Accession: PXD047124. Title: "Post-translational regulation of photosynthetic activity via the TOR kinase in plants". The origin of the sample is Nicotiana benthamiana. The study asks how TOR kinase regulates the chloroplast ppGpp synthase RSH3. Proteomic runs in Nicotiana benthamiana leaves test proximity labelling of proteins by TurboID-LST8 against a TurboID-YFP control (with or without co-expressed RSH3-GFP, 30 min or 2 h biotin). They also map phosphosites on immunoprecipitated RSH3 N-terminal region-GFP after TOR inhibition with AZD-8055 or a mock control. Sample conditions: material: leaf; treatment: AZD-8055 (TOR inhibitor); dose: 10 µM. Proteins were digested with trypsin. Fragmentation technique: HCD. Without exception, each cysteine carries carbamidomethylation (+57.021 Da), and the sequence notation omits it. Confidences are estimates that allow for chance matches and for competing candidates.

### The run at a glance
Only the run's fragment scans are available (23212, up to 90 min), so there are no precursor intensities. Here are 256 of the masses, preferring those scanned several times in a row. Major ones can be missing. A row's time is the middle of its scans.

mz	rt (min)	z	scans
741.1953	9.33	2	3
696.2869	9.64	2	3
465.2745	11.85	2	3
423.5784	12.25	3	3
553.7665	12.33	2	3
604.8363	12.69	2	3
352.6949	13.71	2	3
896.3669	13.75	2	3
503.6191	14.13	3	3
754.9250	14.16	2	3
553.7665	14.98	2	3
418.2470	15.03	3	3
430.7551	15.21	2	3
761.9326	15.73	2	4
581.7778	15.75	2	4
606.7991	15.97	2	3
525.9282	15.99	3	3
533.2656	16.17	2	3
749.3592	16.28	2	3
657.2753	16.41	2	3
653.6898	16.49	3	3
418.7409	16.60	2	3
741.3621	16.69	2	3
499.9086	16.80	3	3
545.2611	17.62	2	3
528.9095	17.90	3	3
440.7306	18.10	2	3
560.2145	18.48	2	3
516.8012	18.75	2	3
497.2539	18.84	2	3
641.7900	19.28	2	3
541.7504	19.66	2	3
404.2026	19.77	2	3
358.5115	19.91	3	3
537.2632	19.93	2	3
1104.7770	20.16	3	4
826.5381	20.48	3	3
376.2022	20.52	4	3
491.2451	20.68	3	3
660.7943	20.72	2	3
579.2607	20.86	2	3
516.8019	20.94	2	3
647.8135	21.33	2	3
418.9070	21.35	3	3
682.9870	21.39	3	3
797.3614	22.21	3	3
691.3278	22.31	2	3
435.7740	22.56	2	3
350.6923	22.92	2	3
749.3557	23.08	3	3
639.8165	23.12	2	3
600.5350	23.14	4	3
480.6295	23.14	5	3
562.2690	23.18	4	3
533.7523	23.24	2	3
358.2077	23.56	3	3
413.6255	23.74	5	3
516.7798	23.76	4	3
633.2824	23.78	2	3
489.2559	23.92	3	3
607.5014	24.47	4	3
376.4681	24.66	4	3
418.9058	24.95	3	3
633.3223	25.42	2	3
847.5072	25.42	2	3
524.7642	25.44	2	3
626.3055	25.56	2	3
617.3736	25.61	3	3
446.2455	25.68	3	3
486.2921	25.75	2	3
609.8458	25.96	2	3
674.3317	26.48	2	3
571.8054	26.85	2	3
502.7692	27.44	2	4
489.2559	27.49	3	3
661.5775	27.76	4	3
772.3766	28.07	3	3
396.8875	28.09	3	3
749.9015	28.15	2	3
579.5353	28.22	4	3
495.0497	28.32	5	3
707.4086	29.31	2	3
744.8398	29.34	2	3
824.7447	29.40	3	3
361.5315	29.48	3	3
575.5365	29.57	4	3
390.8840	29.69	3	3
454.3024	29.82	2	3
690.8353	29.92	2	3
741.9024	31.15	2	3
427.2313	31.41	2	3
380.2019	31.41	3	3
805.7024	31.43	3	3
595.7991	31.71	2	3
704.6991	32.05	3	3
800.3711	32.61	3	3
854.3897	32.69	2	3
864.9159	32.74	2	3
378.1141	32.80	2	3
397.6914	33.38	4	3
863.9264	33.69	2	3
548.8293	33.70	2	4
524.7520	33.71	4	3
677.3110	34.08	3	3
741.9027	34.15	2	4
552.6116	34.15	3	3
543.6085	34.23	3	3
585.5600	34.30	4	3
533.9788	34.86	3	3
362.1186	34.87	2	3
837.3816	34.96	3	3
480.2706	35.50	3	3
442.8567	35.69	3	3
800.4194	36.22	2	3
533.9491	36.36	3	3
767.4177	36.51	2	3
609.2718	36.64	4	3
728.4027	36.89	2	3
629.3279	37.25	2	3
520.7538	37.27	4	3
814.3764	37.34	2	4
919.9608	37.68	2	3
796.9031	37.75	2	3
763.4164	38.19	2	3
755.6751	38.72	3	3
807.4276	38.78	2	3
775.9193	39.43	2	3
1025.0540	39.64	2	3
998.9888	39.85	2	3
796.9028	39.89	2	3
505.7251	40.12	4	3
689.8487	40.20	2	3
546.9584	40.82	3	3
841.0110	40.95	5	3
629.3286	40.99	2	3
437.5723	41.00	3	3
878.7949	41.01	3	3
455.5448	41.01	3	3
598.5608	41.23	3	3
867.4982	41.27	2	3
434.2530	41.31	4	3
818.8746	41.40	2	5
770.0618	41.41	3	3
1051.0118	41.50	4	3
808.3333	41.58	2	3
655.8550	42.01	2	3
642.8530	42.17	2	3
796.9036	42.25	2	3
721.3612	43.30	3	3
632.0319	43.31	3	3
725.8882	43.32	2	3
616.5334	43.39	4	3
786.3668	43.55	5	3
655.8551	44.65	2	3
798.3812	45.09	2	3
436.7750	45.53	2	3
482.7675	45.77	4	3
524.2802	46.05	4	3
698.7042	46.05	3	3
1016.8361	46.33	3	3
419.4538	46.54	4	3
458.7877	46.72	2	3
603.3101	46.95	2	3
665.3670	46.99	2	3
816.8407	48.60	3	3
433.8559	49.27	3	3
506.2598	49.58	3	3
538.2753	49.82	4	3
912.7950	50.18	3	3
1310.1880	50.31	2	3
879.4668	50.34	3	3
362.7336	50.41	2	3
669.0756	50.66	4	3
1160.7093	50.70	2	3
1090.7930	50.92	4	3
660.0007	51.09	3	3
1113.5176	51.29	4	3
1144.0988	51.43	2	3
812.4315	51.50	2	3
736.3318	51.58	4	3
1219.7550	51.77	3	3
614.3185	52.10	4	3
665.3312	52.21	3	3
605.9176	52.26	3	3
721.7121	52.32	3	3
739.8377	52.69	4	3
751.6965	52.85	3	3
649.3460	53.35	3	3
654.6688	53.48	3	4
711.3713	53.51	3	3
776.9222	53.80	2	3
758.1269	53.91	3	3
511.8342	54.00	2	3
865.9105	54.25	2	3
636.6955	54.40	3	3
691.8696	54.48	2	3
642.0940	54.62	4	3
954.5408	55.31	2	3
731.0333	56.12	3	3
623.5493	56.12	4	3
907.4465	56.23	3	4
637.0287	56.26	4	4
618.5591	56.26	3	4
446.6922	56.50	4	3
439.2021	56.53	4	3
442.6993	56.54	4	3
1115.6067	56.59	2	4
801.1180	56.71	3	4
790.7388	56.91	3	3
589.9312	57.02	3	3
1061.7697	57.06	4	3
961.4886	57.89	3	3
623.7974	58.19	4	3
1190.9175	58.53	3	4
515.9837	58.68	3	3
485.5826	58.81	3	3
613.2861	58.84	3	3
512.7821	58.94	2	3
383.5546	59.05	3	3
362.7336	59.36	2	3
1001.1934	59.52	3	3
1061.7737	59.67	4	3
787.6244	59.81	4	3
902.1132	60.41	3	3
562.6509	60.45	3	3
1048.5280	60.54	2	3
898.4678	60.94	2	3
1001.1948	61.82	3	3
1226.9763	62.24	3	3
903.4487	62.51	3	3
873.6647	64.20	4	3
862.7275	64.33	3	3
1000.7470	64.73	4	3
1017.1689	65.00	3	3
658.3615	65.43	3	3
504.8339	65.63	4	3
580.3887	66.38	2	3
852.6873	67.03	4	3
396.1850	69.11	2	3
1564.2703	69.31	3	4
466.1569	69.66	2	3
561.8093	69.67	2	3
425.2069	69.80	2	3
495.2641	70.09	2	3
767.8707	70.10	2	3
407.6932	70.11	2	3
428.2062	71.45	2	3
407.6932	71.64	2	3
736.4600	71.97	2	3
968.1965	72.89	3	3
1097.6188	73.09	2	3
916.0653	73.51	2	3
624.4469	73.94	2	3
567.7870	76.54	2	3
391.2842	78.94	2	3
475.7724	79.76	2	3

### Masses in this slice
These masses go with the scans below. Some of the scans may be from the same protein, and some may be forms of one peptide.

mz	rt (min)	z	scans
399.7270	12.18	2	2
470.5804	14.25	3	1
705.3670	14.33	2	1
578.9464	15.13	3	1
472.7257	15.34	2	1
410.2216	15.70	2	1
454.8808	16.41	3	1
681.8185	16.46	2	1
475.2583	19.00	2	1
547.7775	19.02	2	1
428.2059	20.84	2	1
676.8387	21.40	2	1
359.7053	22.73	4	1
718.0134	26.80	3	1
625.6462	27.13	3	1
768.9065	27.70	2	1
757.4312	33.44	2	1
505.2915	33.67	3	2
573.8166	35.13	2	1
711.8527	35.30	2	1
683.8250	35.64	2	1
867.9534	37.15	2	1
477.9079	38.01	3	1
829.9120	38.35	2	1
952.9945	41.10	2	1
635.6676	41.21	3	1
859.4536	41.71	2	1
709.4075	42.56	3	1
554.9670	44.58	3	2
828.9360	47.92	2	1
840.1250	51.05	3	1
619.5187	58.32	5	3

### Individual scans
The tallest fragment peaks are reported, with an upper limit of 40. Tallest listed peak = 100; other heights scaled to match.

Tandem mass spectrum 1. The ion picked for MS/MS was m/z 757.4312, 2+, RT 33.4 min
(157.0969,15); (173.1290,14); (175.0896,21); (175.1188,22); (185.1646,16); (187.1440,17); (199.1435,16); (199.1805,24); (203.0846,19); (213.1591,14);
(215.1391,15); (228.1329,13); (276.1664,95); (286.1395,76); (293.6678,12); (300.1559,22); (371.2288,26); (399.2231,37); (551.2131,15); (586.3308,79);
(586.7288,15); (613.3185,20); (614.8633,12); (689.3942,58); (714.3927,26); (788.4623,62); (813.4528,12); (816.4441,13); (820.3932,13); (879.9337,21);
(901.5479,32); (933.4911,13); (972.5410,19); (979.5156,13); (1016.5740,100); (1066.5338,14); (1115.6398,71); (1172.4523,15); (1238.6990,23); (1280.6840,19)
Fragment annotation:
- 175.12: y1 +R
- 276.17: y2 +T
- 689.39: y6
- 788.46: y7 +V
- 901.55: y8 +I
- 1016.57: y9 +D
- 1115.64: y10 +V
- 614.86: y11++ +I
- 157.10: b2 +VG
- 286.14: b3 +E
- 399.22: b4 +I
- 613.32: b6 +VD
- 1238.70: b12
- 371.23: a4
- 185.16: internal-IV-CO
- 213.16: internal-IV
- 300.16: internal-GEI
Candidate: VGEIVDIVGLKDTR
Confidence: confident, 99%

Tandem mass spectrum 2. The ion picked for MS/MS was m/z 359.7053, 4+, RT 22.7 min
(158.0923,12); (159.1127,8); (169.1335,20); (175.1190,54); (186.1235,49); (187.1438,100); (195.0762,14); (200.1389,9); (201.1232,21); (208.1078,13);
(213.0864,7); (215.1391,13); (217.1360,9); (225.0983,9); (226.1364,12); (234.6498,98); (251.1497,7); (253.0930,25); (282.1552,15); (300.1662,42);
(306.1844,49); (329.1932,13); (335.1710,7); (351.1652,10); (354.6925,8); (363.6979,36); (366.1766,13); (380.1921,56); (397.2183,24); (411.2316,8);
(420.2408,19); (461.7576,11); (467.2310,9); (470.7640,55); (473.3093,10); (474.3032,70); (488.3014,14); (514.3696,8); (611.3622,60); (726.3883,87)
Fragment annotation:
- 175.12: y1 +R
- 474.30: y4 +LSV
- 611.36: y5 +H
- 306.18: y5++
- 726.39: y6 +D
- 363.70: y6++
- 420.24: y7++ +L
- 470.76: y8++ +T
- 186.12: b2 +GK
- 300.17: b3 +N
- 397.22: b4 +P
- 158.09: y1-NH3
- 354.69: y6-H2O++
- 411.23: y7-H2O++
- 461.76: y8-H2O++
- 282.16: b3-H2O
- 380.19: b4-NH3
- 187.14: internal-TL-CO
- 201.12: internal-VT
- 215.14: internal-TL
- 225.10: internal-DH-CO
- 251.15: internal-HL
- 253.09: internal-DH
- 366.18: internal-LDH
Candidate: GKNPVTLDHLSVR
Confidence: confident, 99%

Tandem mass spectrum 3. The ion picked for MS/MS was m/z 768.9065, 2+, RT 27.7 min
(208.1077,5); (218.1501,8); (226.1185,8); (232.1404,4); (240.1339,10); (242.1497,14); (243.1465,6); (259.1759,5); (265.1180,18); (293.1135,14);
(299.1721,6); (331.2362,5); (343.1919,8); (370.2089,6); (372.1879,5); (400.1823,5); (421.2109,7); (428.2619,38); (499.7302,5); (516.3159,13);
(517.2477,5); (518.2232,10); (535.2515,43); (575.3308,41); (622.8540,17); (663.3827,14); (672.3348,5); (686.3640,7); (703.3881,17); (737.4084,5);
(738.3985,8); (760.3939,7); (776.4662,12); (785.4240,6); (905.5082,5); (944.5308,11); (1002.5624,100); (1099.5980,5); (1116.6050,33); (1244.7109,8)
Fragment annotation:
- 218.15: y2 +AK
- 331.24: y3 +L
- 516.32: y5 +GQ
- 663.38: y6 +F
- 776.47: y7 +L
- 905.51: y8 +E
- 1002.56: y9 +P
- 1116.61: y10 +N
- 1244.71: y11 +K
- 622.85: y11++
- 293.11: b2 +YE
- 421.21: b3 +K
- 535.25: b4 +N
- 518.22: b4-NH3
- 265.12: a2
- 760.39: prec-NH3++
- 242.15: internal-QL
- 243.15: internal-KN
- 299.17: internal-GQL
- 370.21: internal-GQLA
- 372.19: internal-EKN
- 672.33: internal-PELFGQ
Candidate: YEKNPELFGQLAK
Confidence: confident, 99%

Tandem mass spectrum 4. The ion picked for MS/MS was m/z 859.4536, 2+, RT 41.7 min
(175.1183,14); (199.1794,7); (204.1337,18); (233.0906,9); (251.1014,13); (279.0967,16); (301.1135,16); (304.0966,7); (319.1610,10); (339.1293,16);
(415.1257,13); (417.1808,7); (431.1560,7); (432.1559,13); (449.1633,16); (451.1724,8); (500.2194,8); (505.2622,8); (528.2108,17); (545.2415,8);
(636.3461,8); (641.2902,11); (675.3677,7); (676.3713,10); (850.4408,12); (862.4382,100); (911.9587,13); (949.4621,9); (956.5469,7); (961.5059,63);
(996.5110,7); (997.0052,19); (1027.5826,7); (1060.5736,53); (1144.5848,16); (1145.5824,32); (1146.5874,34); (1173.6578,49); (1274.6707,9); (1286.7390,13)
Fragment annotation:
- 175.12: y1 +R
- 636.35: y6
- 862.44: y8 +PE
- 961.51: y9 +V
- 1060.57: y10 +V
- 1173.66: y11 +L
- 1286.74: y12 +L
- 301.11: b3 +QGD
- 432.16: b4 +M
- 545.24: b5 +L
- 415.13: b4-NH3
- 528.21: b5-NH3
- 641.29: b6-NH3
- 850.44: prec-H2O++
- 304.10: internal-GDM
- 417.18: internal-GDML
Candidate: QGDMLLVVPEGYAAVR
Confidence: confident, 99%

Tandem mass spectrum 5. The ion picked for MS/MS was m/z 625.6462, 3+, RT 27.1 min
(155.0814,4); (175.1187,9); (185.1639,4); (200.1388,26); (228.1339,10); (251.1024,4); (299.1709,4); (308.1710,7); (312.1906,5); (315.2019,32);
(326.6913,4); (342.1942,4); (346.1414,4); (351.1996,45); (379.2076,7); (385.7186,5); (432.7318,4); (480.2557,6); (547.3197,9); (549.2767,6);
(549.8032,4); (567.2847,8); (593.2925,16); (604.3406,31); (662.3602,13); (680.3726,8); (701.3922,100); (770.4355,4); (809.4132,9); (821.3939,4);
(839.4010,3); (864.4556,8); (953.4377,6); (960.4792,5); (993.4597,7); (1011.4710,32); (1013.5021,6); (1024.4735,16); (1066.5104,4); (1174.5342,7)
Fragment annotation:
- 175.12: y1 +R
- 547.32: y5
- 604.34: y6 +G
- 701.39: y7 +P
- 351.20: y7++
- 864.46: y8 +Y
- 432.73: y8++
- 1066.51: y10 +SD
- 308.17: b3 +GLH
- 379.21: b4 +A
- 480.26: b5 +T
- 567.28: b6 +S
- 680.37: b7 +I
- 809.41: b8 +E
- 1011.47: b10 +SD
- 1174.53: b11 +Y
- 342.19: y7-H2O++
- 549.28: b6-H2O
- 662.36: b7-H2O
- 993.46: b10-H2O
- 155.08: internal-PG
Candidate: GLHATSIESDYPGSTLAR
Confidence: confident, 99%

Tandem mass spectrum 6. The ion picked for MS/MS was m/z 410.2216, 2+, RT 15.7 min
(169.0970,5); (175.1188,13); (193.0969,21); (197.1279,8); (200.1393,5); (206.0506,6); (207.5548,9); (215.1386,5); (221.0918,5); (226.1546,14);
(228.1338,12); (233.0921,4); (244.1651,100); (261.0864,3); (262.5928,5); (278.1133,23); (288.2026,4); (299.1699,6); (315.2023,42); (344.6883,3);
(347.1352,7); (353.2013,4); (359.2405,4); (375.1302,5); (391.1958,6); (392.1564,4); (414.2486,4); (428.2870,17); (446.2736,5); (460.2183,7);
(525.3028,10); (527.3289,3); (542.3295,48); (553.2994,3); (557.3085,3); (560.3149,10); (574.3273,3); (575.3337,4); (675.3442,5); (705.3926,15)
Fragment annotation:
- 244.17: y2 +PK
- 315.20: y3 +A
- 428.29: y4 +I
- 542.33: y5 +N
- 705.39: y6 +Y
- 353.20: y6++
- 278.11: b3 +GGY
- 392.16: b4 +N
- 226.15: y2-H2O
- 525.30: y5-NH3
- 344.69: y6-NH3++
- 375.13: b4-NH3
- 169.10: internal-AP
- 193.10: internal-GY-CO
- 200.14: internal-NI-CO
- 221.09: internal-GY
- 228.13: internal-NI
- 299.17: internal-NIA
- 391.20: internal-YNI
Candidate: GGYNIAPK
Confidence: confident, 99%

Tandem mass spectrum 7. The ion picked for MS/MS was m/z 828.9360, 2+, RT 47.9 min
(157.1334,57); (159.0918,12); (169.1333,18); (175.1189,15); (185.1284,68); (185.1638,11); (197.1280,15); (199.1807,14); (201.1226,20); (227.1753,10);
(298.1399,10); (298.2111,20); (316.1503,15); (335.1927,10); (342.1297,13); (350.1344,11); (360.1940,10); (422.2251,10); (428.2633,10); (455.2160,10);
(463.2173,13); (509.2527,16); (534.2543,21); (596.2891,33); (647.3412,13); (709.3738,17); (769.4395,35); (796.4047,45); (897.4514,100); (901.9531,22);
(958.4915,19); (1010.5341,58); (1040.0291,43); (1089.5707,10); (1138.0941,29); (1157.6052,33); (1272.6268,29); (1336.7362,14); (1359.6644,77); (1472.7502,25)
Fragment annotation:
- 335.19: y3 +TSK
- 422.23: y4 +S
- 509.25: y5 +S
- 596.29: y6 +S
- 709.37: y7 +L
- 796.40: y8 +S
- 897.45: y9 +T
- 1010.53: y10 +I
- 1157.61: y11 +F
- 1272.63: y12 +D
- 1359.66: y13 +S
- 1472.75: y14 +I
- 185.13: b2 +AI
- 298.21: b3 +I
- 647.34: b6 +SDF
- 157.13: a2
- 199.18: internal-II-CO
- 201.12: internal-IS
- 227.18: internal-II
- 298.14: internal-ISD-H2O
- 316.15: internal-ISD
- 350.13: internal-SDF
- 463.22: internal-ISDF
Candidate: AIISDFITSLSSSTSK
Confidence: confident, 99%

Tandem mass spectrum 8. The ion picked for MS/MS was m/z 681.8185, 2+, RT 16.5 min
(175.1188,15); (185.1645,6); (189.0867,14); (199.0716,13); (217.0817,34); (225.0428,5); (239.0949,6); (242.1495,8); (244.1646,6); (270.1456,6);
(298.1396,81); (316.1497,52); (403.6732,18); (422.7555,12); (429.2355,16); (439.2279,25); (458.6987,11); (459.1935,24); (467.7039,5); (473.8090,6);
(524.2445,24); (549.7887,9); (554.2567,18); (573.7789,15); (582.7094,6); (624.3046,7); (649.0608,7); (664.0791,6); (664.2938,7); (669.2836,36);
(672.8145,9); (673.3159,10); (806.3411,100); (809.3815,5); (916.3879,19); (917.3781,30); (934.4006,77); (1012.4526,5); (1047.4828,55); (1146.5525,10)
Fragment annotation:
- 175.12: y1 +R
- 439.23: y3 +TY
- 554.26: y4 +D
- 669.28: y5 +D
- 806.34: y6 +H
- 403.67: y6++
- 934.40: y7 +Q
- 467.70: y7++
- 1047.48: y8 +I
- 524.24: y8++
- 1146.55: y9 +V
- 573.78: y9++
- 624.30: y10++ +T
- 217.08: b2 +DT
- 316.15: b3 +V
- 429.24: b4 +I
- 809.38: b7 +QHD
- 916.39: y7-H2O
- 917.38: y7-NH3
- 458.70: y7-H2O++
- 459.19: y7-NH3++
- 199.07: b2-H2O
- 298.14: b3-H2O
- 189.09: a2
- 672.81: prec-H2O++
- 242.15: internal-IQ
- 673.32: prec-H2O++ M+1
Candidate: DTVIQHDDTYR
Confidence: confident, 99%

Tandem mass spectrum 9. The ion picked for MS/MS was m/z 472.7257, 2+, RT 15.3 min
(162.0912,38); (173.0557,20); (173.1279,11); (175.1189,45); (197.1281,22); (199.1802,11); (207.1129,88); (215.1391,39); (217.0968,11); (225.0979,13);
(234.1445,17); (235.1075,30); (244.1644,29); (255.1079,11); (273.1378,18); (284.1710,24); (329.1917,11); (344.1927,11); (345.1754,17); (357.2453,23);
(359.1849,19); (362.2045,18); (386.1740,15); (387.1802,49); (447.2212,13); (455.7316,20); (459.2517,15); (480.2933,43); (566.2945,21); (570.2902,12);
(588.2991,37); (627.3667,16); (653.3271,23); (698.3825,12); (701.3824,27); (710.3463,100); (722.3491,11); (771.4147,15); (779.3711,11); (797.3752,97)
Fragment annotation:
- 234.14: y2 +SK
- 362.20: y3 +Q
- 566.29: y5 +GF
- 653.33: y6 +S
- 710.35: y7 +G
- 797.38: y8 +S
- 235.11: b2 +FS
- 344.19: y3-H2O
- 345.18: y3-NH3
- 779.37: y8-H2O
- 217.10: b2-H2O
- 207.11: a2
Candidate: FSGSGFQSK
Confidence: confident, 99%

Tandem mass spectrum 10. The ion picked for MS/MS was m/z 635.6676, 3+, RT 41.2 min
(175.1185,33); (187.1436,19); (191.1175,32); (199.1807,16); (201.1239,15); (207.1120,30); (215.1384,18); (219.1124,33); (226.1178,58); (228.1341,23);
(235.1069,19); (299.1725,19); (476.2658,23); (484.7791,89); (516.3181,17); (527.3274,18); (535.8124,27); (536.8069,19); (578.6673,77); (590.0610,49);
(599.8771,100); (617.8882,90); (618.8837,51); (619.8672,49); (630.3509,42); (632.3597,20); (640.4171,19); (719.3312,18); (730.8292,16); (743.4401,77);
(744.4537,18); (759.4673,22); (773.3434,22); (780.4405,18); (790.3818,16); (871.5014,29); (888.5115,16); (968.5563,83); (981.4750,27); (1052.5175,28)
Fragment annotation:
- 516.32: y6
- 630.35: y7 +N
- 743.44: y8 +L
- 871.50: y9 +Q
- 968.56: y10 +P
- 484.78: y10++
- 719.33: b7
- 790.38: b8 +A
- 476.27: y10-NH3++
- 773.34: b8-NH3
- 228.13: internal-GAV
- 299.17: internal-NLA
Candidate: YGENLAAAFPQLNAAGAVK
Confidence: fairly confident, 90%

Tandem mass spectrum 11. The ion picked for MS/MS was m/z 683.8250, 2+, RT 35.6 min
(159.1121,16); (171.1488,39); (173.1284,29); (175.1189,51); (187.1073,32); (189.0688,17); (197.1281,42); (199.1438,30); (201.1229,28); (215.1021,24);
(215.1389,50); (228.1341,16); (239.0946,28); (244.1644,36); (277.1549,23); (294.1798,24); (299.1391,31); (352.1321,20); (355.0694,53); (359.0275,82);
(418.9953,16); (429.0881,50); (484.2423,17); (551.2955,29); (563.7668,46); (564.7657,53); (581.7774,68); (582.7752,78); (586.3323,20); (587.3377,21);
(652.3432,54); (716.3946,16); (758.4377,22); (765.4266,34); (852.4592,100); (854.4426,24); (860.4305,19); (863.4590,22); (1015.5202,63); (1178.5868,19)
Fragment annotation:
- 175.12: y1 +R
- 551.30: y5
- 652.34: y6 +T
- 765.43: y7 +L
- 852.46: y8 +S
- 1015.52: y9 +Y
- 1178.59: y10 +Y
- 189.07: b2 +GM
- 352.13: b3 +Y
Candidate: GMYYSLTFSAAR
Confidence: confident, 99%

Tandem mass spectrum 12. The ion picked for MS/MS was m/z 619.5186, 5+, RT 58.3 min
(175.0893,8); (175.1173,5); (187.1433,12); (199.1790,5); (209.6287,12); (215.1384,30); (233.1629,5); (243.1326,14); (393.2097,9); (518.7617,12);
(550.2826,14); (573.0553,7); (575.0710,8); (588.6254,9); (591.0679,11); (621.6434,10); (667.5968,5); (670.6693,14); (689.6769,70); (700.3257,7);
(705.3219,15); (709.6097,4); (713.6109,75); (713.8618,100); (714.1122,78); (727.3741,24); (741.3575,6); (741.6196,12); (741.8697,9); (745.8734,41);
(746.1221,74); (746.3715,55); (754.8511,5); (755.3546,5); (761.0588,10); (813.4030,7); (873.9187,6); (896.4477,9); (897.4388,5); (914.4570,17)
Fragment annotation: no ion series assigned
Candidate: no confident match

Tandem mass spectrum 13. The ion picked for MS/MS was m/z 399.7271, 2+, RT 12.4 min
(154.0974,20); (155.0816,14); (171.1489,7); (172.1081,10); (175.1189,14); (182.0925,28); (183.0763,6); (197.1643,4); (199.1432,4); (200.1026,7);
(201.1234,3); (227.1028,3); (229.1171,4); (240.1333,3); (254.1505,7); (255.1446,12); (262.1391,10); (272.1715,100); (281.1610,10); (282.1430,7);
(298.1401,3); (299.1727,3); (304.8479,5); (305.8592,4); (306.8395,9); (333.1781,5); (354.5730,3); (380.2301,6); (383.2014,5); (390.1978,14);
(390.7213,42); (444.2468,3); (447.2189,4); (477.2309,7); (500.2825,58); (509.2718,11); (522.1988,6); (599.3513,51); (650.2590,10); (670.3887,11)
Fragment annotation:
- 175.12: y1 +R
- 272.17: y2 +P
- 500.28: y4 +VE
- 599.35: y5 +V
- 670.39: y6 +A
- 200.10: b2 +QA
- 299.17: b3 +V
- 255.14: y2-NH3
- 383.20: y3-H2O
- 182.09: b2-H2O
- 183.08: b2-NH3
- 281.16: b3-H2O
- 282.14: b3-NH3
- 380.23: b4-H2O
- 509.27: b5-H2O
- 172.11: a2
- 390.72: prec-H2O++
- 171.15: internal-VV-CO
- 199.14: internal-VV
- 201.12: internal-VE-CO
- 227.10: internal-EP
- 229.12: internal-VE
Candidate: QAVVEPR
Confidence: confident, 99%

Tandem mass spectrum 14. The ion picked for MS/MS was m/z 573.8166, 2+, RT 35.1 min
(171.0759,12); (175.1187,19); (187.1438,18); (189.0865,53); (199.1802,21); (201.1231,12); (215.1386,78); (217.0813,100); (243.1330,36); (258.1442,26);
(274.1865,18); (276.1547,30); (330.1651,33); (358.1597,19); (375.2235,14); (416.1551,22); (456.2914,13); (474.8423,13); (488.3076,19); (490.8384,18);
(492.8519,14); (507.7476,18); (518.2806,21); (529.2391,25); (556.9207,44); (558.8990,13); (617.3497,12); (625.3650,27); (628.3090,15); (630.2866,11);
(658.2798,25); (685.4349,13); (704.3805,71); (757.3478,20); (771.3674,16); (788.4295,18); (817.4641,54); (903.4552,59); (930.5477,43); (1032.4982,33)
Fragment annotation: no ion series assigned
Candidate: no peptide assigned

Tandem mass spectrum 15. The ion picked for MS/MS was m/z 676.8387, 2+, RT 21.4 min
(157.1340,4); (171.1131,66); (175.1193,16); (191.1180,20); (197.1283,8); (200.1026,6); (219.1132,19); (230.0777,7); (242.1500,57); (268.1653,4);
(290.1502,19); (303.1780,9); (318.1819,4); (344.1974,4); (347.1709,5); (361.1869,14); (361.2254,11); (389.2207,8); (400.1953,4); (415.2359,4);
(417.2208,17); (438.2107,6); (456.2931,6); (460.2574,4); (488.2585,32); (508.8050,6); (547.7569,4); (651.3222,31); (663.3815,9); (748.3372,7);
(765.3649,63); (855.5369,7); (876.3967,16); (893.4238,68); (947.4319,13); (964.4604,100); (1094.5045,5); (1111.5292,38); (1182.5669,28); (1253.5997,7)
Fragment annotation:
- 175.12: y1 +R
- 303.18: y2 +Q
- 417.22: y3 +N
- 488.26: y4 +A
- 651.32: y5 +Y
- 765.36: y6 +N
- 893.42: y7 +Q
- 964.46: y8 +A
- 1111.53: y9 +F
- 1182.57: y10 +A
- 1253.60: y11 +A
- 171.11: b2 +VA
- 242.15: b3 +A
- 389.22: b4 +F
- 460.26: b5 +A
- 400.20: y3-NH3
- 748.34: y6-NH3
- 876.40: y7-NH3
- 947.43: y8-NH3
- 1094.50: y9-NH3
- 547.76: y9-NH3++
- 361.23: a4
- 191.12: internal-AF-CO
- 200.10: internal-AQ
- 219.11: internal-AF
- 290.15: internal-AAF
- 347.17: internal-FAQ
- 361.19: internal-AAFA
Candidate: VAAFAQNYANQR
Confidence: confident, 99%

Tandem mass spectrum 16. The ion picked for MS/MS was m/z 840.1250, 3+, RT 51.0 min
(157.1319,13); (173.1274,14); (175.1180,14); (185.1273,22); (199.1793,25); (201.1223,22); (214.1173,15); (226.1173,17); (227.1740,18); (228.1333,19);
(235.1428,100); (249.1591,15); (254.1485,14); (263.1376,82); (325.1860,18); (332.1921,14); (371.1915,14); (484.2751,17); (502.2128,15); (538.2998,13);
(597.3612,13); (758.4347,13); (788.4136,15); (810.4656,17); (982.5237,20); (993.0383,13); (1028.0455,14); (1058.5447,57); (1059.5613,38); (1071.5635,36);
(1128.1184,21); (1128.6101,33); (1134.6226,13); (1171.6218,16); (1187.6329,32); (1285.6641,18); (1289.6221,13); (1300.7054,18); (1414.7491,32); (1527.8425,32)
Fragment annotation:
- 1059.56: y9
- 1187.63: y10 +Q
- 1300.71: y11 +L
- 1414.75: y12 +N
- 1527.84: y13 +L
- 1028.05: y18++
- 1071.56: y19++ +S
- 1128.12: y20++ +L
- 263.14: b2 +VY
- 235.14: a2
- 173.13: internal-LS-CO
- 199.18: internal-LL-CO
- 201.12: internal-LS
- 227.17: internal-LL
- 228.13: internal-LN
- 1128.61: y20++ M+1
Candidate: VYLSADDLLLNLQDLNLETARK picked at isotope +1
Confidence: fairly confident, 90%

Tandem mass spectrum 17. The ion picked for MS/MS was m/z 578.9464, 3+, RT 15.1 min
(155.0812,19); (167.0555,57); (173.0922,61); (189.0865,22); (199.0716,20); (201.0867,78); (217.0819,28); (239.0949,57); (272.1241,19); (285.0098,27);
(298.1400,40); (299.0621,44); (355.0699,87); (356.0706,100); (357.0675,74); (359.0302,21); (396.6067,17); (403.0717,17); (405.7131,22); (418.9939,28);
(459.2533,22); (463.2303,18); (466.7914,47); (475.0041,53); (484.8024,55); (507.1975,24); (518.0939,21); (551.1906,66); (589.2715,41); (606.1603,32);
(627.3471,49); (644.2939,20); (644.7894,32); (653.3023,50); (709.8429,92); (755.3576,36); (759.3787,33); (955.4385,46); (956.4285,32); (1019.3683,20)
Fragment annotation:
- 405.71: y6++
- 463.23: y7++ +D
- 589.27: y9++ +HD
- 653.30: y10++ +Q
- 709.84: y11++ +I
- 759.38: y12++ +V
- 217.08: b2 +DT
- 644.29: y10-H2O++
- 644.79: y10-NH3++
- 199.07: b2-H2O
- 298.14: b3-H2O
- 189.09: a2
Candidate: DTVIQHDDTYRQSR picked at isotope +1
Confidence: fairly confident, 90%

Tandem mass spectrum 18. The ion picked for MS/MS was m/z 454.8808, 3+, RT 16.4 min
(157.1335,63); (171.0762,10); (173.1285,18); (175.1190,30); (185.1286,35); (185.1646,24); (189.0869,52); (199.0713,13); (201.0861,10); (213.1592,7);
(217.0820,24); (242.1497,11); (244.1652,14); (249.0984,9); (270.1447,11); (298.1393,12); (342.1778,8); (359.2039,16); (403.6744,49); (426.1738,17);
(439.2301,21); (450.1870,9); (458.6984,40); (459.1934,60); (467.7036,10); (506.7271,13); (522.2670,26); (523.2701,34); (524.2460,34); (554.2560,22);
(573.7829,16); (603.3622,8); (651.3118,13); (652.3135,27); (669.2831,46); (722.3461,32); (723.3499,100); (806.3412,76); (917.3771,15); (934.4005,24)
The same neutral mass as scan 8, at another charge and at about the same time. The peaks in common include that scan's y4, y5, y6, y6++, y7, y7++, y8++ and y9++.
Fragment annotation:
- 175.12: y1 +R
- 439.23: y3 +TY
- 554.26: y4 +D
- 669.28: y5 +D
- 806.34: y6 +H
- 403.67: y6++
- 934.40: y7 +Q
- 467.70: y7++
- 524.25: y8++ +I
- 573.78: y9++ +V
- 217.08: b2 +DT
- 917.38: y7-NH3
- 458.70: y7-H2O++
- 459.19: y7-NH3++
- 199.07: b2-H2O
- 298.14: b3-H2O
- 189.09: a2
- 185.16: internal-VI-CO
- 213.16: internal-VI
- 242.15: internal-IQ
Candidate: DTVIQHDDTYR
Confidence: confident, 99%

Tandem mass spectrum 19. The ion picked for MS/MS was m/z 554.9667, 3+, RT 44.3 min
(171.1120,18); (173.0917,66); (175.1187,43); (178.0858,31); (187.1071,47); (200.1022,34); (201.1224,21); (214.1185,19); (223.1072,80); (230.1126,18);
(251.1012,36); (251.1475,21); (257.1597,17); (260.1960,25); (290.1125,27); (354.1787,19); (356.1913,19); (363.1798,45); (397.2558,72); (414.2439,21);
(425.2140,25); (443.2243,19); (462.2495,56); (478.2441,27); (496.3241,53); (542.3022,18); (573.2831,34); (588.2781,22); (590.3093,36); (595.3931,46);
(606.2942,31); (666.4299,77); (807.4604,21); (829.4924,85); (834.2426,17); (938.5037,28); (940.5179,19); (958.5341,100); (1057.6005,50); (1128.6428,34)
Fragment annotation:
- 260.20: y2 +LK
- 397.26: y3 +H
- 496.32: y4 +V
- 595.39: y5 +V
- 666.43: y6 +A
- 829.49: y7 +Y
- 958.53: y8 +E
- 1057.60: y9 +V
- 1128.64: y10 +A
- 251.10: b2 +YS
- 606.29: b7
- 940.52: y8-H2O
- 290.11: b3-H2O
- 588.28: b7-H2O
- 223.11: a2
- 171.11: internal-AV
- 200.10: internal-GAA
- 214.12: internal-GVG
Candidate: YSGVGAAVEYAVVHLK
Confidence: confident, 99%

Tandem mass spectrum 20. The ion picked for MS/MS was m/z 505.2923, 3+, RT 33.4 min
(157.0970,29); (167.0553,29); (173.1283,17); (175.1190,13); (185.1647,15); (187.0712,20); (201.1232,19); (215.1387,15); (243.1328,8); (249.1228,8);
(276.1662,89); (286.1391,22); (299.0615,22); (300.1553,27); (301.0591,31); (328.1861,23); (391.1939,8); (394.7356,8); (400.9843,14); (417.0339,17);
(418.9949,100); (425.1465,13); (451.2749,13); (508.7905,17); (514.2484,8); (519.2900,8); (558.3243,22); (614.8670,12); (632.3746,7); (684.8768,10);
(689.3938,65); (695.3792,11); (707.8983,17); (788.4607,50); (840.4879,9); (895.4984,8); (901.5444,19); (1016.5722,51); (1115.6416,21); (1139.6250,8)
The same neutral mass as scan 1, in a different charge state and at about the same time. Shared peaks include that scan's y1, y2, y6, y7, y8, y9, y10 and y11++.
Fragment annotation:
- 175.12: y1 +R
- 276.17: y2 +T
- 391.19: y3 +D
- 519.29: y4 +K
- 632.37: y5 +L
- 689.39: y6 +G
- 788.46: y7 +V
- 394.74: y7++
- 901.54: y8 +I
- 451.27: y8++
- 1016.57: y9 +D
- 508.79: y9++
- 1115.64: y10 +V
- 558.32: y10++
- 614.87: y11++ +I
- 707.90: y13++ +GE
- 157.10: b2 +VG
- 286.14: b3 +E
- 187.07: internal-GE
- 215.14: internal-EI-CO
- 243.13: internal-EI
- 300.16: internal-GEI
- 328.19: internal-IVD
Candidate: VGEIVDIVGLKDTR
Confidence: confident, 99%

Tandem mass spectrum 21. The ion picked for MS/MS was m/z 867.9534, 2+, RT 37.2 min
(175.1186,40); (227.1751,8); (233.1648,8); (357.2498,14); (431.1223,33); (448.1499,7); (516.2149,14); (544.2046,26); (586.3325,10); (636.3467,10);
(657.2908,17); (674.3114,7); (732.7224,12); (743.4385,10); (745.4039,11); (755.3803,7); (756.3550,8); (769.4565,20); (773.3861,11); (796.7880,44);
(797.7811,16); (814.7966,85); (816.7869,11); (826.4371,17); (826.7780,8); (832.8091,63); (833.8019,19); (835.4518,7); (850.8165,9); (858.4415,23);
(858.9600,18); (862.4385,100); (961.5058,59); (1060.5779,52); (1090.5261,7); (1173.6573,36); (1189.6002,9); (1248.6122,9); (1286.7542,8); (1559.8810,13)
Fragment annotation:
- 175.12: y1 +R
- 636.35: y6
- 862.44: y8 +PE
- 961.51: y9 +V
- 1060.58: y10 +V
- 1173.66: y11 +L
- 1286.75: y12 +L
- 448.15: b4
- 674.31: b6 +LL
- 773.39: b7 +V
- 431.12: b4-NH3
- 544.20: b5-NH3
- 657.29: b6-NH3
- 755.38: b7-H2O
- 756.36: b7-NH3
- 835.45: prec-CH4SO++
- 858.44: prec-H2O++
- 227.18: internal-LL
Candidate: QGDM[Oxidation]LLVVPEGYAAVR picked at isotope +1
Confidence: fairly confident, 90%

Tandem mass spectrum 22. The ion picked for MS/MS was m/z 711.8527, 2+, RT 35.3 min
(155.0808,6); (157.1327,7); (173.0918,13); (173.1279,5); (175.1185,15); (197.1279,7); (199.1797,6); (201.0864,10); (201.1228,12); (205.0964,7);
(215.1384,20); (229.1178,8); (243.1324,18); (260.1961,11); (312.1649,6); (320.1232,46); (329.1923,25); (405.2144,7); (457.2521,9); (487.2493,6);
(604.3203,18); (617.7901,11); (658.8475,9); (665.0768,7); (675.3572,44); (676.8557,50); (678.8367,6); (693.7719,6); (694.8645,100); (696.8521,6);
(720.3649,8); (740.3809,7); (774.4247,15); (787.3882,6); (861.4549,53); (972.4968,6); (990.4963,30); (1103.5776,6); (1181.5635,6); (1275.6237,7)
Fragment annotation:
- 175.12: y1 +R
- 329.19: y3 +PG
- 457.25: y4 +Q
- 604.32: y5 +F
- 675.36: y6 +A
- 774.42: y7 +V
- 861.45: y8 +S
- 990.50: y9 +E
- 1103.58: y10 +L
- 1275.62: y12 +GD
- 205.10: b2 +FG
- 320.12: b3 +D
- 312.16: y3-NH3
- 155.08: internal-PG
- 201.12: internal-DL-CO
- 215.14: internal-LE-CO
- 229.12: internal-DL
- 243.13: internal-LE
- 405.21: internal-SVAF
Candidate: FGDLESVAFQPGR
Confidence: confident, 99%

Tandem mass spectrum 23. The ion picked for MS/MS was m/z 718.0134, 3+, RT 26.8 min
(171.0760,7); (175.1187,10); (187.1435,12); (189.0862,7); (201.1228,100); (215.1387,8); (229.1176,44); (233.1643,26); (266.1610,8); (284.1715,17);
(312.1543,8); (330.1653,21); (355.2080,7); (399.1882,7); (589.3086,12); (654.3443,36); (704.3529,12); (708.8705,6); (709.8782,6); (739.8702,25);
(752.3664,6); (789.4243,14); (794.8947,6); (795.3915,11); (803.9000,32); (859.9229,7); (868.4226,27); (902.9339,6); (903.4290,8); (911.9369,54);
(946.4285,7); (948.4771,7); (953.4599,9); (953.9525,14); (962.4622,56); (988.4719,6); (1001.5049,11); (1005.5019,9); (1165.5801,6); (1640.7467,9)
Fragment annotation:
- 284.17: y2 +HK
- 355.21: y3 +A
- 589.31: y5 +SF
- 789.42: y7 +SI
- 1001.50: y9 +PD
- 704.35: y12++ +SRY
- 739.87: y13++ +A
- 803.90: y14++ +Q
- 868.42: y15++ +E
- 911.94: y16++ +S
- 962.46: y17++ +T
- 229.12: b2 +DL
- 330.17: b3 +T
- 988.47: b9
- 266.16: y2-H2O
- 794.89: y14-H2O++
- 795.39: y14-NH3++
- 902.93: y16-H2O++
- 903.43: y16-NH3++
- 953.46: y17-H2O++
- 953.95: y17-NH3++
- 312.15: b3-H2O
- 399.19: b4-H2O
- 201.12: a2
- 171.08: internal-TS-H2O
- 187.14: internal-LT-CO
- 189.09: internal-TS
- 215.14: internal-LT
Candidate: DLTSEQASRYPDSISFAHK
Confidence: confident, 99%

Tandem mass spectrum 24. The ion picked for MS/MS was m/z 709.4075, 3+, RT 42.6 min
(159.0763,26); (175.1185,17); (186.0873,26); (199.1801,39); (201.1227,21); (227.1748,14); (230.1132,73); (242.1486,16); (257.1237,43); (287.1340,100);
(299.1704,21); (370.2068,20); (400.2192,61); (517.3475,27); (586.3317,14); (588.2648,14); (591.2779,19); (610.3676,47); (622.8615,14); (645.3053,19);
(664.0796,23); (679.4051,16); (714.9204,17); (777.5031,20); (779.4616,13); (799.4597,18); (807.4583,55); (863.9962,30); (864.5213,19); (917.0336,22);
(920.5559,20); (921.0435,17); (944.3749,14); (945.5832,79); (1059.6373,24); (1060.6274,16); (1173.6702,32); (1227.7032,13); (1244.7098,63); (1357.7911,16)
Fragment annotation:
- 517.35: y4
- 777.50: y6 +FI
- 945.58: y8 +PA
- 1059.64: y9 +N
- 1173.67: y10 +N
- 1244.71: y11 +A
- 622.86: y11++
- 1357.79: y12 +I
- 679.41: y12++
- 714.92: y13++ +A
- 807.46: y15++ +GQ
- 864.00: y16++ +I
- 920.56: y17++ +L
- 159.08: b2 +SA
- 287.13: b3 +Q
- 400.22: b4 +L
- 1227.70: y11-NH3
- 186.09: internal-GQ
- 199.18: internal-LI-CO
- 227.17: internal-LI
- 242.15: internal-QL
- 257.12: internal-GQA
- 299.17: internal-IGQ
- 370.21: internal-IGQA
Candidate: SAQLIGQAIANNPAFITLRK
Confidence: confident, 99%

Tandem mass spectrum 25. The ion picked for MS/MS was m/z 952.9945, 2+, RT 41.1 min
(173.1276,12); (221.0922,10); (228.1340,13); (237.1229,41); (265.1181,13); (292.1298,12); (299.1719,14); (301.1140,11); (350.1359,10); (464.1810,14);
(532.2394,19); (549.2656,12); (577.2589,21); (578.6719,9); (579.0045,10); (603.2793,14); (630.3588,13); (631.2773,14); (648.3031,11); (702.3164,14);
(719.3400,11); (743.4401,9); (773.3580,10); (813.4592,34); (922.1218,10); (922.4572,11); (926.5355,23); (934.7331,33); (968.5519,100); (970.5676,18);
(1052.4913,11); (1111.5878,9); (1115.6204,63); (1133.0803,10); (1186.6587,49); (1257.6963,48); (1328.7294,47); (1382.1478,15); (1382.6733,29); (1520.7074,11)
The same neutral mass as scan 10, in a different charge state and at about the same time. Shared peaks include scan 10's b7, y7, y8 and y10.
Fragment annotation:
- 630.36: y7
- 743.44: y8 +L
- 968.55: y10 +PQ
- 1115.62: y11 +F
- 1186.66: y12 +A
- 1257.70: y13 +A
- 1328.73: y14 +A
- 221.09: b2 +YG
- 350.14: b3 +E
- 464.18: b4 +N
- 577.26: b5 +L
- 648.30: b6 +A
- 719.34: b7 +A
- 631.28: b6-NH3
- 702.32: b7-NH3
- 773.36: b8-NH3
- 549.27: a5
- 228.13: internal-NL
- 299.17: internal-NLA
- 301.11: internal-GEN
Candidate: YGENLAAAFPQLNAAGAVK
Confidence: confident, 99%

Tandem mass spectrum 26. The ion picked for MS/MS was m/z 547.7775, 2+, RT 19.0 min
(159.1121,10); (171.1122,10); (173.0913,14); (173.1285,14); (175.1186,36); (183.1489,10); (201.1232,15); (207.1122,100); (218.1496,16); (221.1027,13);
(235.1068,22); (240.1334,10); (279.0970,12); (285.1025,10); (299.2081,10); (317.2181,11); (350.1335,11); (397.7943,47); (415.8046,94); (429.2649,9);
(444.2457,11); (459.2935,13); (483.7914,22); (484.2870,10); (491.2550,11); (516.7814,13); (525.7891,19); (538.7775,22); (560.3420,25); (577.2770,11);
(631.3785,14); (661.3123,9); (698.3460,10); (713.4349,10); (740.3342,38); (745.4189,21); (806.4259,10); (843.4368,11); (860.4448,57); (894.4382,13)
Fragment annotation: no ion series assigned
Candidate: no reliable match

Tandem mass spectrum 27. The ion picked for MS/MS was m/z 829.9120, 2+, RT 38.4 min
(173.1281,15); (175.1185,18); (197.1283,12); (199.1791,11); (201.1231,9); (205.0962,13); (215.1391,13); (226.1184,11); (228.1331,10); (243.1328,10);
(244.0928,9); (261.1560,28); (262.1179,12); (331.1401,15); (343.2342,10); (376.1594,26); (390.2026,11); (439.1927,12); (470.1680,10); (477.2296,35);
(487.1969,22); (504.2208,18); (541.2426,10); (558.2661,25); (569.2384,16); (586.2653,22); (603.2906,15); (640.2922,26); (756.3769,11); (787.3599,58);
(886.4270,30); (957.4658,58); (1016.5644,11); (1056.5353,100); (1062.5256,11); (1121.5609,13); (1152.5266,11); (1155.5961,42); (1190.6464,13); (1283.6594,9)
Fragment annotation:
- 261.16: y2 +NK
- 390.20: y3 +E
- 477.23: y4 +S
- 640.29: y5 +Y
- 787.36: y6 +F
- 886.43: y7 +V
- 957.47: y8 +A
- 1056.54: y9 +V
- 1155.60: y10 +V
- 1283.66: y11 +Q
- 756.38: y14++ +GGN
- 205.10: b2 +FG
- 262.12: b3 +G
- 376.16: b4 +N
- 504.22: b5 +Q
- 603.29: b6 +V
- 487.20: b5-NH3
- 586.27: b6-NH3
- 228.13: internal-QV
- 244.09: internal-EN
Candidate: FGGNQVVAVFYSENK
Confidence: leaning, 75%

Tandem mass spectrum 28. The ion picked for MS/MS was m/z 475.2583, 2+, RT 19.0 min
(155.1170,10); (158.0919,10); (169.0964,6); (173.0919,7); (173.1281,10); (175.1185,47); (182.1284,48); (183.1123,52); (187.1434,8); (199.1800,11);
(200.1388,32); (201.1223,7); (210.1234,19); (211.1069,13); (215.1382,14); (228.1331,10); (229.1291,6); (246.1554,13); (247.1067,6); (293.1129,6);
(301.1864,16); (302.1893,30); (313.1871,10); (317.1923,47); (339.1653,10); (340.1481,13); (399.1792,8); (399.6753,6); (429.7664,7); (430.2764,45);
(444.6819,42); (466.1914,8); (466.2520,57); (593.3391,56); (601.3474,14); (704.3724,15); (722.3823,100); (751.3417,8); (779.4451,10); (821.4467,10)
Fragment annotation:
- 175.12: y1 +R
- 246.16: y2 +A
- 317.19: y3 +A
- 430.28: y4 +L
- 593.34: y5 +Y
- 722.38: y6 +E
- 821.45: y7 +V
- 228.13: b2 +QV
- 158.09: y1-NH3
- 229.13: y2-NH3
- 210.12: b2-H2O
- 211.11: b2-NH3
- 339.17: b3-H2O
- 340.15: b3-NH3
- 200.14: a2
- 466.25: prec-H2O++
- 293.11: internal-EY
Candidate: QVEYLAAR
Confidence: confident, 99%

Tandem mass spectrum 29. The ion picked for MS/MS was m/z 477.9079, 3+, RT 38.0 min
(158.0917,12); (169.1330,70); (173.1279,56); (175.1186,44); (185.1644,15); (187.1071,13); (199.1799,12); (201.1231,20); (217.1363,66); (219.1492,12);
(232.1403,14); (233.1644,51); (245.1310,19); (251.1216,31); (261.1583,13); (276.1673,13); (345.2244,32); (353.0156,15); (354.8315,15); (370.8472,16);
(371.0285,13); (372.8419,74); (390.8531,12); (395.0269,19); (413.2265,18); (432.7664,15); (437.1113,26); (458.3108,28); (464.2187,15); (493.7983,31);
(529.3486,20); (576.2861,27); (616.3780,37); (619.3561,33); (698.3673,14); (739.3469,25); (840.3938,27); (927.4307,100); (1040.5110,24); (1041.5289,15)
Fragment annotation:
- 175.12: y1 +R
- 276.17: y2 +T
- 413.23: y3 +H
- 576.29: y4 +Y
- 739.35: y5 +Y
- 840.39: y6 +T
- 927.43: y7 +S
- 464.22: y7++
- 1040.51: y8 +L
- 245.13: b2 +IM
- 158.09: y1-NH3
- 217.14: a2
Candidate: IMFLSTYYHTR
Confidence: confident, 99%

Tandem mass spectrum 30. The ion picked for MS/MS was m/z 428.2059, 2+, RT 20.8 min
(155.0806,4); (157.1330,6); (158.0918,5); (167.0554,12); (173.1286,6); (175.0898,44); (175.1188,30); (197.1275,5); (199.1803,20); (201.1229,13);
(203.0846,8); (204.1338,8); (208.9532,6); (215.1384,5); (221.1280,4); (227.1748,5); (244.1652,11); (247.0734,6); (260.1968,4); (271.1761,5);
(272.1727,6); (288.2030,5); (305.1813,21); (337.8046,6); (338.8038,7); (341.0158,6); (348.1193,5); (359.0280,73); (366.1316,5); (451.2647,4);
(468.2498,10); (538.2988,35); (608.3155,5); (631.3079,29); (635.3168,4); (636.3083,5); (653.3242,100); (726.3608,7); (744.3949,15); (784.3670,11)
Fragment annotation:
- 175.12: y1 +R
- 288.20: y2 +L
- 451.26: y3 +Y
- 538.30: y4 +S
- 653.32: y5 +D
- 784.37: y6 +M
- 203.08: b2 +AM
- 158.09: y1-NH3
- 271.18: y2-NH3
- 635.32: y5-H2O
- 175.09: a2
- 247.07: internal-MD
- 348.12: internal-DSY-H2O
- 366.13: internal-DSY
Candidate: AMDSYLR
Confidence: confident, 99%

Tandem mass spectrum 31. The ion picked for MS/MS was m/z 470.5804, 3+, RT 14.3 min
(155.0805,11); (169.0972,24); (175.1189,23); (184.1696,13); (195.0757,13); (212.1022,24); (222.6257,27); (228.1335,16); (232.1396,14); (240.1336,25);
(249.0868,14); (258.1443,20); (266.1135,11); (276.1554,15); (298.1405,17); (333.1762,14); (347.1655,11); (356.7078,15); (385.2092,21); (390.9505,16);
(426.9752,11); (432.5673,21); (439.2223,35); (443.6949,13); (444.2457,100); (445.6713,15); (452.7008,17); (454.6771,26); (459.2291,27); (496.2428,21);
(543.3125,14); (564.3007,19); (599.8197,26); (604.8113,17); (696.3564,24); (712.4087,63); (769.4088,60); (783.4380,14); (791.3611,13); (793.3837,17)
Fragment annotation:
- 276.16: y2 +EK
- 444.25: y4 +PA
- 222.63: y4++
- 543.31: y5 +V
- 769.41: y7 +PE
- 385.21: y7++
- 564.30: y10++ +TEK
- 599.82: y11++ +A
- 432.57: y12+++ +P
- 212.10: b2 +NP
- 258.14: y2-H2O
- 195.08: b2-NH3
- 266.11: b3-NH3
- 298.14: internal-PAE
Candidate: NPATEKPEVPAEK
Confidence: confident, 99%

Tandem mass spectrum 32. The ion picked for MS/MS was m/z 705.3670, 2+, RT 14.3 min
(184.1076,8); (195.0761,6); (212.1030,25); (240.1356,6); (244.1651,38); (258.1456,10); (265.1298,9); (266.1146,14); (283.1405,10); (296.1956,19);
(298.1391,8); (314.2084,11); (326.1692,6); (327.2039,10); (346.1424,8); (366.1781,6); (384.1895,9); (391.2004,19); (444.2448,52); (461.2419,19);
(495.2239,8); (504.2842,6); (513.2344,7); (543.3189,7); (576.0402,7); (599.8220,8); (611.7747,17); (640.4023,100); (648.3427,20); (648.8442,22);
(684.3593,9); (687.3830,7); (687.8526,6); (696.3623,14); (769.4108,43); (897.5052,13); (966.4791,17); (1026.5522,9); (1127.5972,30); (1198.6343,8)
Same neutral mass as scan 31, at another charge and at about the same time. The peaks in common include that scan's b2, y4, y5, y7 and y11++.
Fragment annotation:
- 444.24: y4
- 543.32: y5 +V
- 769.41: y7 +PE
- 897.51: y8 +K
- 1026.55: y9 +E
- 1127.60: y10 +T
- 1198.63: y11 +A
- 599.82: y11++
- 648.34: y12++ +P
- 212.10: b2 +NP
- 283.14: b3 +A
- 384.19: b4 +T
- 513.23: b5 +E
- 966.48: b9
- 258.15: y2-H2O
- 195.08: b2-NH3
- 265.13: b3-H2O
- 266.11: b3-NH3
- 366.18: b4-H2O
- 495.22: b5-H2O
- 184.11: a2
- 696.36: prec-H2O++
- 298.14: internal-PAE
- 326.17: internal-PEV
- 648.84: y12++ M+1
Candidate: NPATEKPEVPAEK
Confidence: confident, 99%

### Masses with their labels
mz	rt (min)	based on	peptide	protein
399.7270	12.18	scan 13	QAVVEPR	Uncharacterized protein LOC104229847 isoform X1 (A0A1U7WQK8)
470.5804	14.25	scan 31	NPATEKPEVPAEK	Histone H2B (A0A1U7VU10)
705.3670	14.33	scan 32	NPATEKPEVPAEK	Histone H2B (A0A1U7VU10)
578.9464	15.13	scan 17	DTVIQHDDTYRQSR picked at isotope +1	Uncharacterized protein LOC104229847 isoform X1 (A0A1U7WQK8)
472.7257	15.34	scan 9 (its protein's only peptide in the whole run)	FSGSGFQSK	Xyloglucan endotransglucosylase/hydrolase (A0A1S3ZFH3) (rests on one peptide)
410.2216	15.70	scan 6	GGYNIAPK	Uncharacterized protein LOC104229847 isoform X1 (A0A1U7WQK8)
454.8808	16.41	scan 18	DTVIQHDDTYR	Uncharacterized protein LOC104229847 isoform X1 (A0A1U7WQK8)
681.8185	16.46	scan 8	DTVIQHDDTYR	Uncharacterized protein LOC104229847 isoform X1 (A0A1U7WQK8)
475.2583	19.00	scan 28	QVEYLAAR	Protein SHORT ROOT IN SALT MEDIUM 1 (A0AC58SDE6)
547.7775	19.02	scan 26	unlabelled	-
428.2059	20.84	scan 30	AMDSYLR	Uncharacterized protein LOC104232798 (A0A1U7X3W6)
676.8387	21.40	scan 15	VAAFAQNYANQR	Cysteine-rich venom protein (A0A9Y1LRP6)
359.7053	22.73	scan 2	GKNPVTLDHLSVR	Small nuclear ribonucleoprotein Sm D1 (A0A1U7VQ16)
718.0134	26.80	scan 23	DLTSEQASRYPDSISFAHK	Protein SHORT ROOT IN SALT MEDIUM 1 (A0AC58SDE6)
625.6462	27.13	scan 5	GLHATSIESDYPGSTLAR	Protein SHORT ROOT IN SALT MEDIUM 1 (A0AC58SDE6)
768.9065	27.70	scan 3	YEKNPELFGQLAK	Carbonic anhydrase (A0A1U7YZ98)
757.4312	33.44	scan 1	VGEIVDIVGLKDTR	TUFB
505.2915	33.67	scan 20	VGEIVDIVGLKDTR	TUFB
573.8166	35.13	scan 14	unlabelled	-
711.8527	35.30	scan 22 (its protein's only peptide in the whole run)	FGDLESVAFQPGR	Flowering time control protein FPA (A0A1U7WNT6) (rests on one peptide)
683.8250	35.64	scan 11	GMYYSLTFSAAR	Uncharacterized protein LOC104221976 (A0A1U7WB37)
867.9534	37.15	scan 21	QGDM[Oxidation]LLVVPEGYAAVR picked at isotope +1	Uncharacterized protein LOC104221976 (A0A1U7WB37)
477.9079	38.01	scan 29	IMFLSTYYHTR	Uncharacterized protein LOC104221976 (A0A1U7WB37)
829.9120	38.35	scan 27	FGGNQVVAVFYSENK (uncertain)	-
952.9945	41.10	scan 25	YGENLAAAFPQLNAAGAVK	Cysteine-rich venom protein (A0A9Y1LRP6)
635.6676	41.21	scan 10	YGENLAAAFPQLNAAGAVK	Cysteine-rich venom protein (A0A9Y1LRP6)
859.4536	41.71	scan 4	QGDMLLVVPEGYAAVR	Uncharacterized protein LOC104221976 (A0A1U7WB37)
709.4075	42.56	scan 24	SAQLIGQAIANNPAFITLRK	Prohibitin (A0A1U7WZK2)
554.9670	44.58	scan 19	YSGVGAAVEYAVVHLK	Carbonic anhydrase (A0A1U7YZ98)
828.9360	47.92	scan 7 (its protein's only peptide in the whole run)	AIISDFITSLSSSTSK	Protein EXORDIUM-like (A0A1U7WIF9) (rests on one peptide)
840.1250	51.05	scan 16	VYLSADDLLLNLQDLNLETARK picked at isotope +1	Prohibitin (A0A1U7WZK2)
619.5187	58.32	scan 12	unlabelled	-

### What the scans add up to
- Scans 3 and 19: 2 peptides of Carbonic anhydrase (LOC104249330, A0A1U7YZ98, Nicotiana sylvestris). These scans cover residues 77-89 and 136-151 of its 269 residues.
- Scans 4, 11, 21 and 29: 3 peptides of Uncharacterized protein LOC104221976 (LOC104221976, A0A1U7WB37, Nicotiana sylvestris). These scans cover residues 74-89, 105-116 and 336-346 of its 373 residues.
- Scans 5, 23 and 28: 3 peptides of Protein SHORT ROOT IN SALT MEDIUM 1 (LOC107802770, A0AC58SDE6, Nicotiana tabacum). These scans cover residues 181-199, 236-243 and 322-339 of its 1380 residues.
- Scans 6, 8, 13, 17 and 18: 4 peptides of Uncharacterized protein LOC104229847 isoform X1 (LOC104229847, A0A1U7WQK8, Nicotiana sylvestris). These scans cover residues 344-351, 525-538 and 561-567 of its 684 residues.
- Scans 10, 15 and 25: 2 peptides of Cysteine-rich venom protein (A0A9Y1LRP6, Nicotiana benthamiana). These scans cover residues 52-63 and 76-94 of its 179 residues.
- Scans 16 and 24: 2 peptides of Prohibitin (LOC104233606, A0A1U7WZK2, Nicotiana sylvestris). These scans cover residues 231-250 and 268-289 of its 289 residues.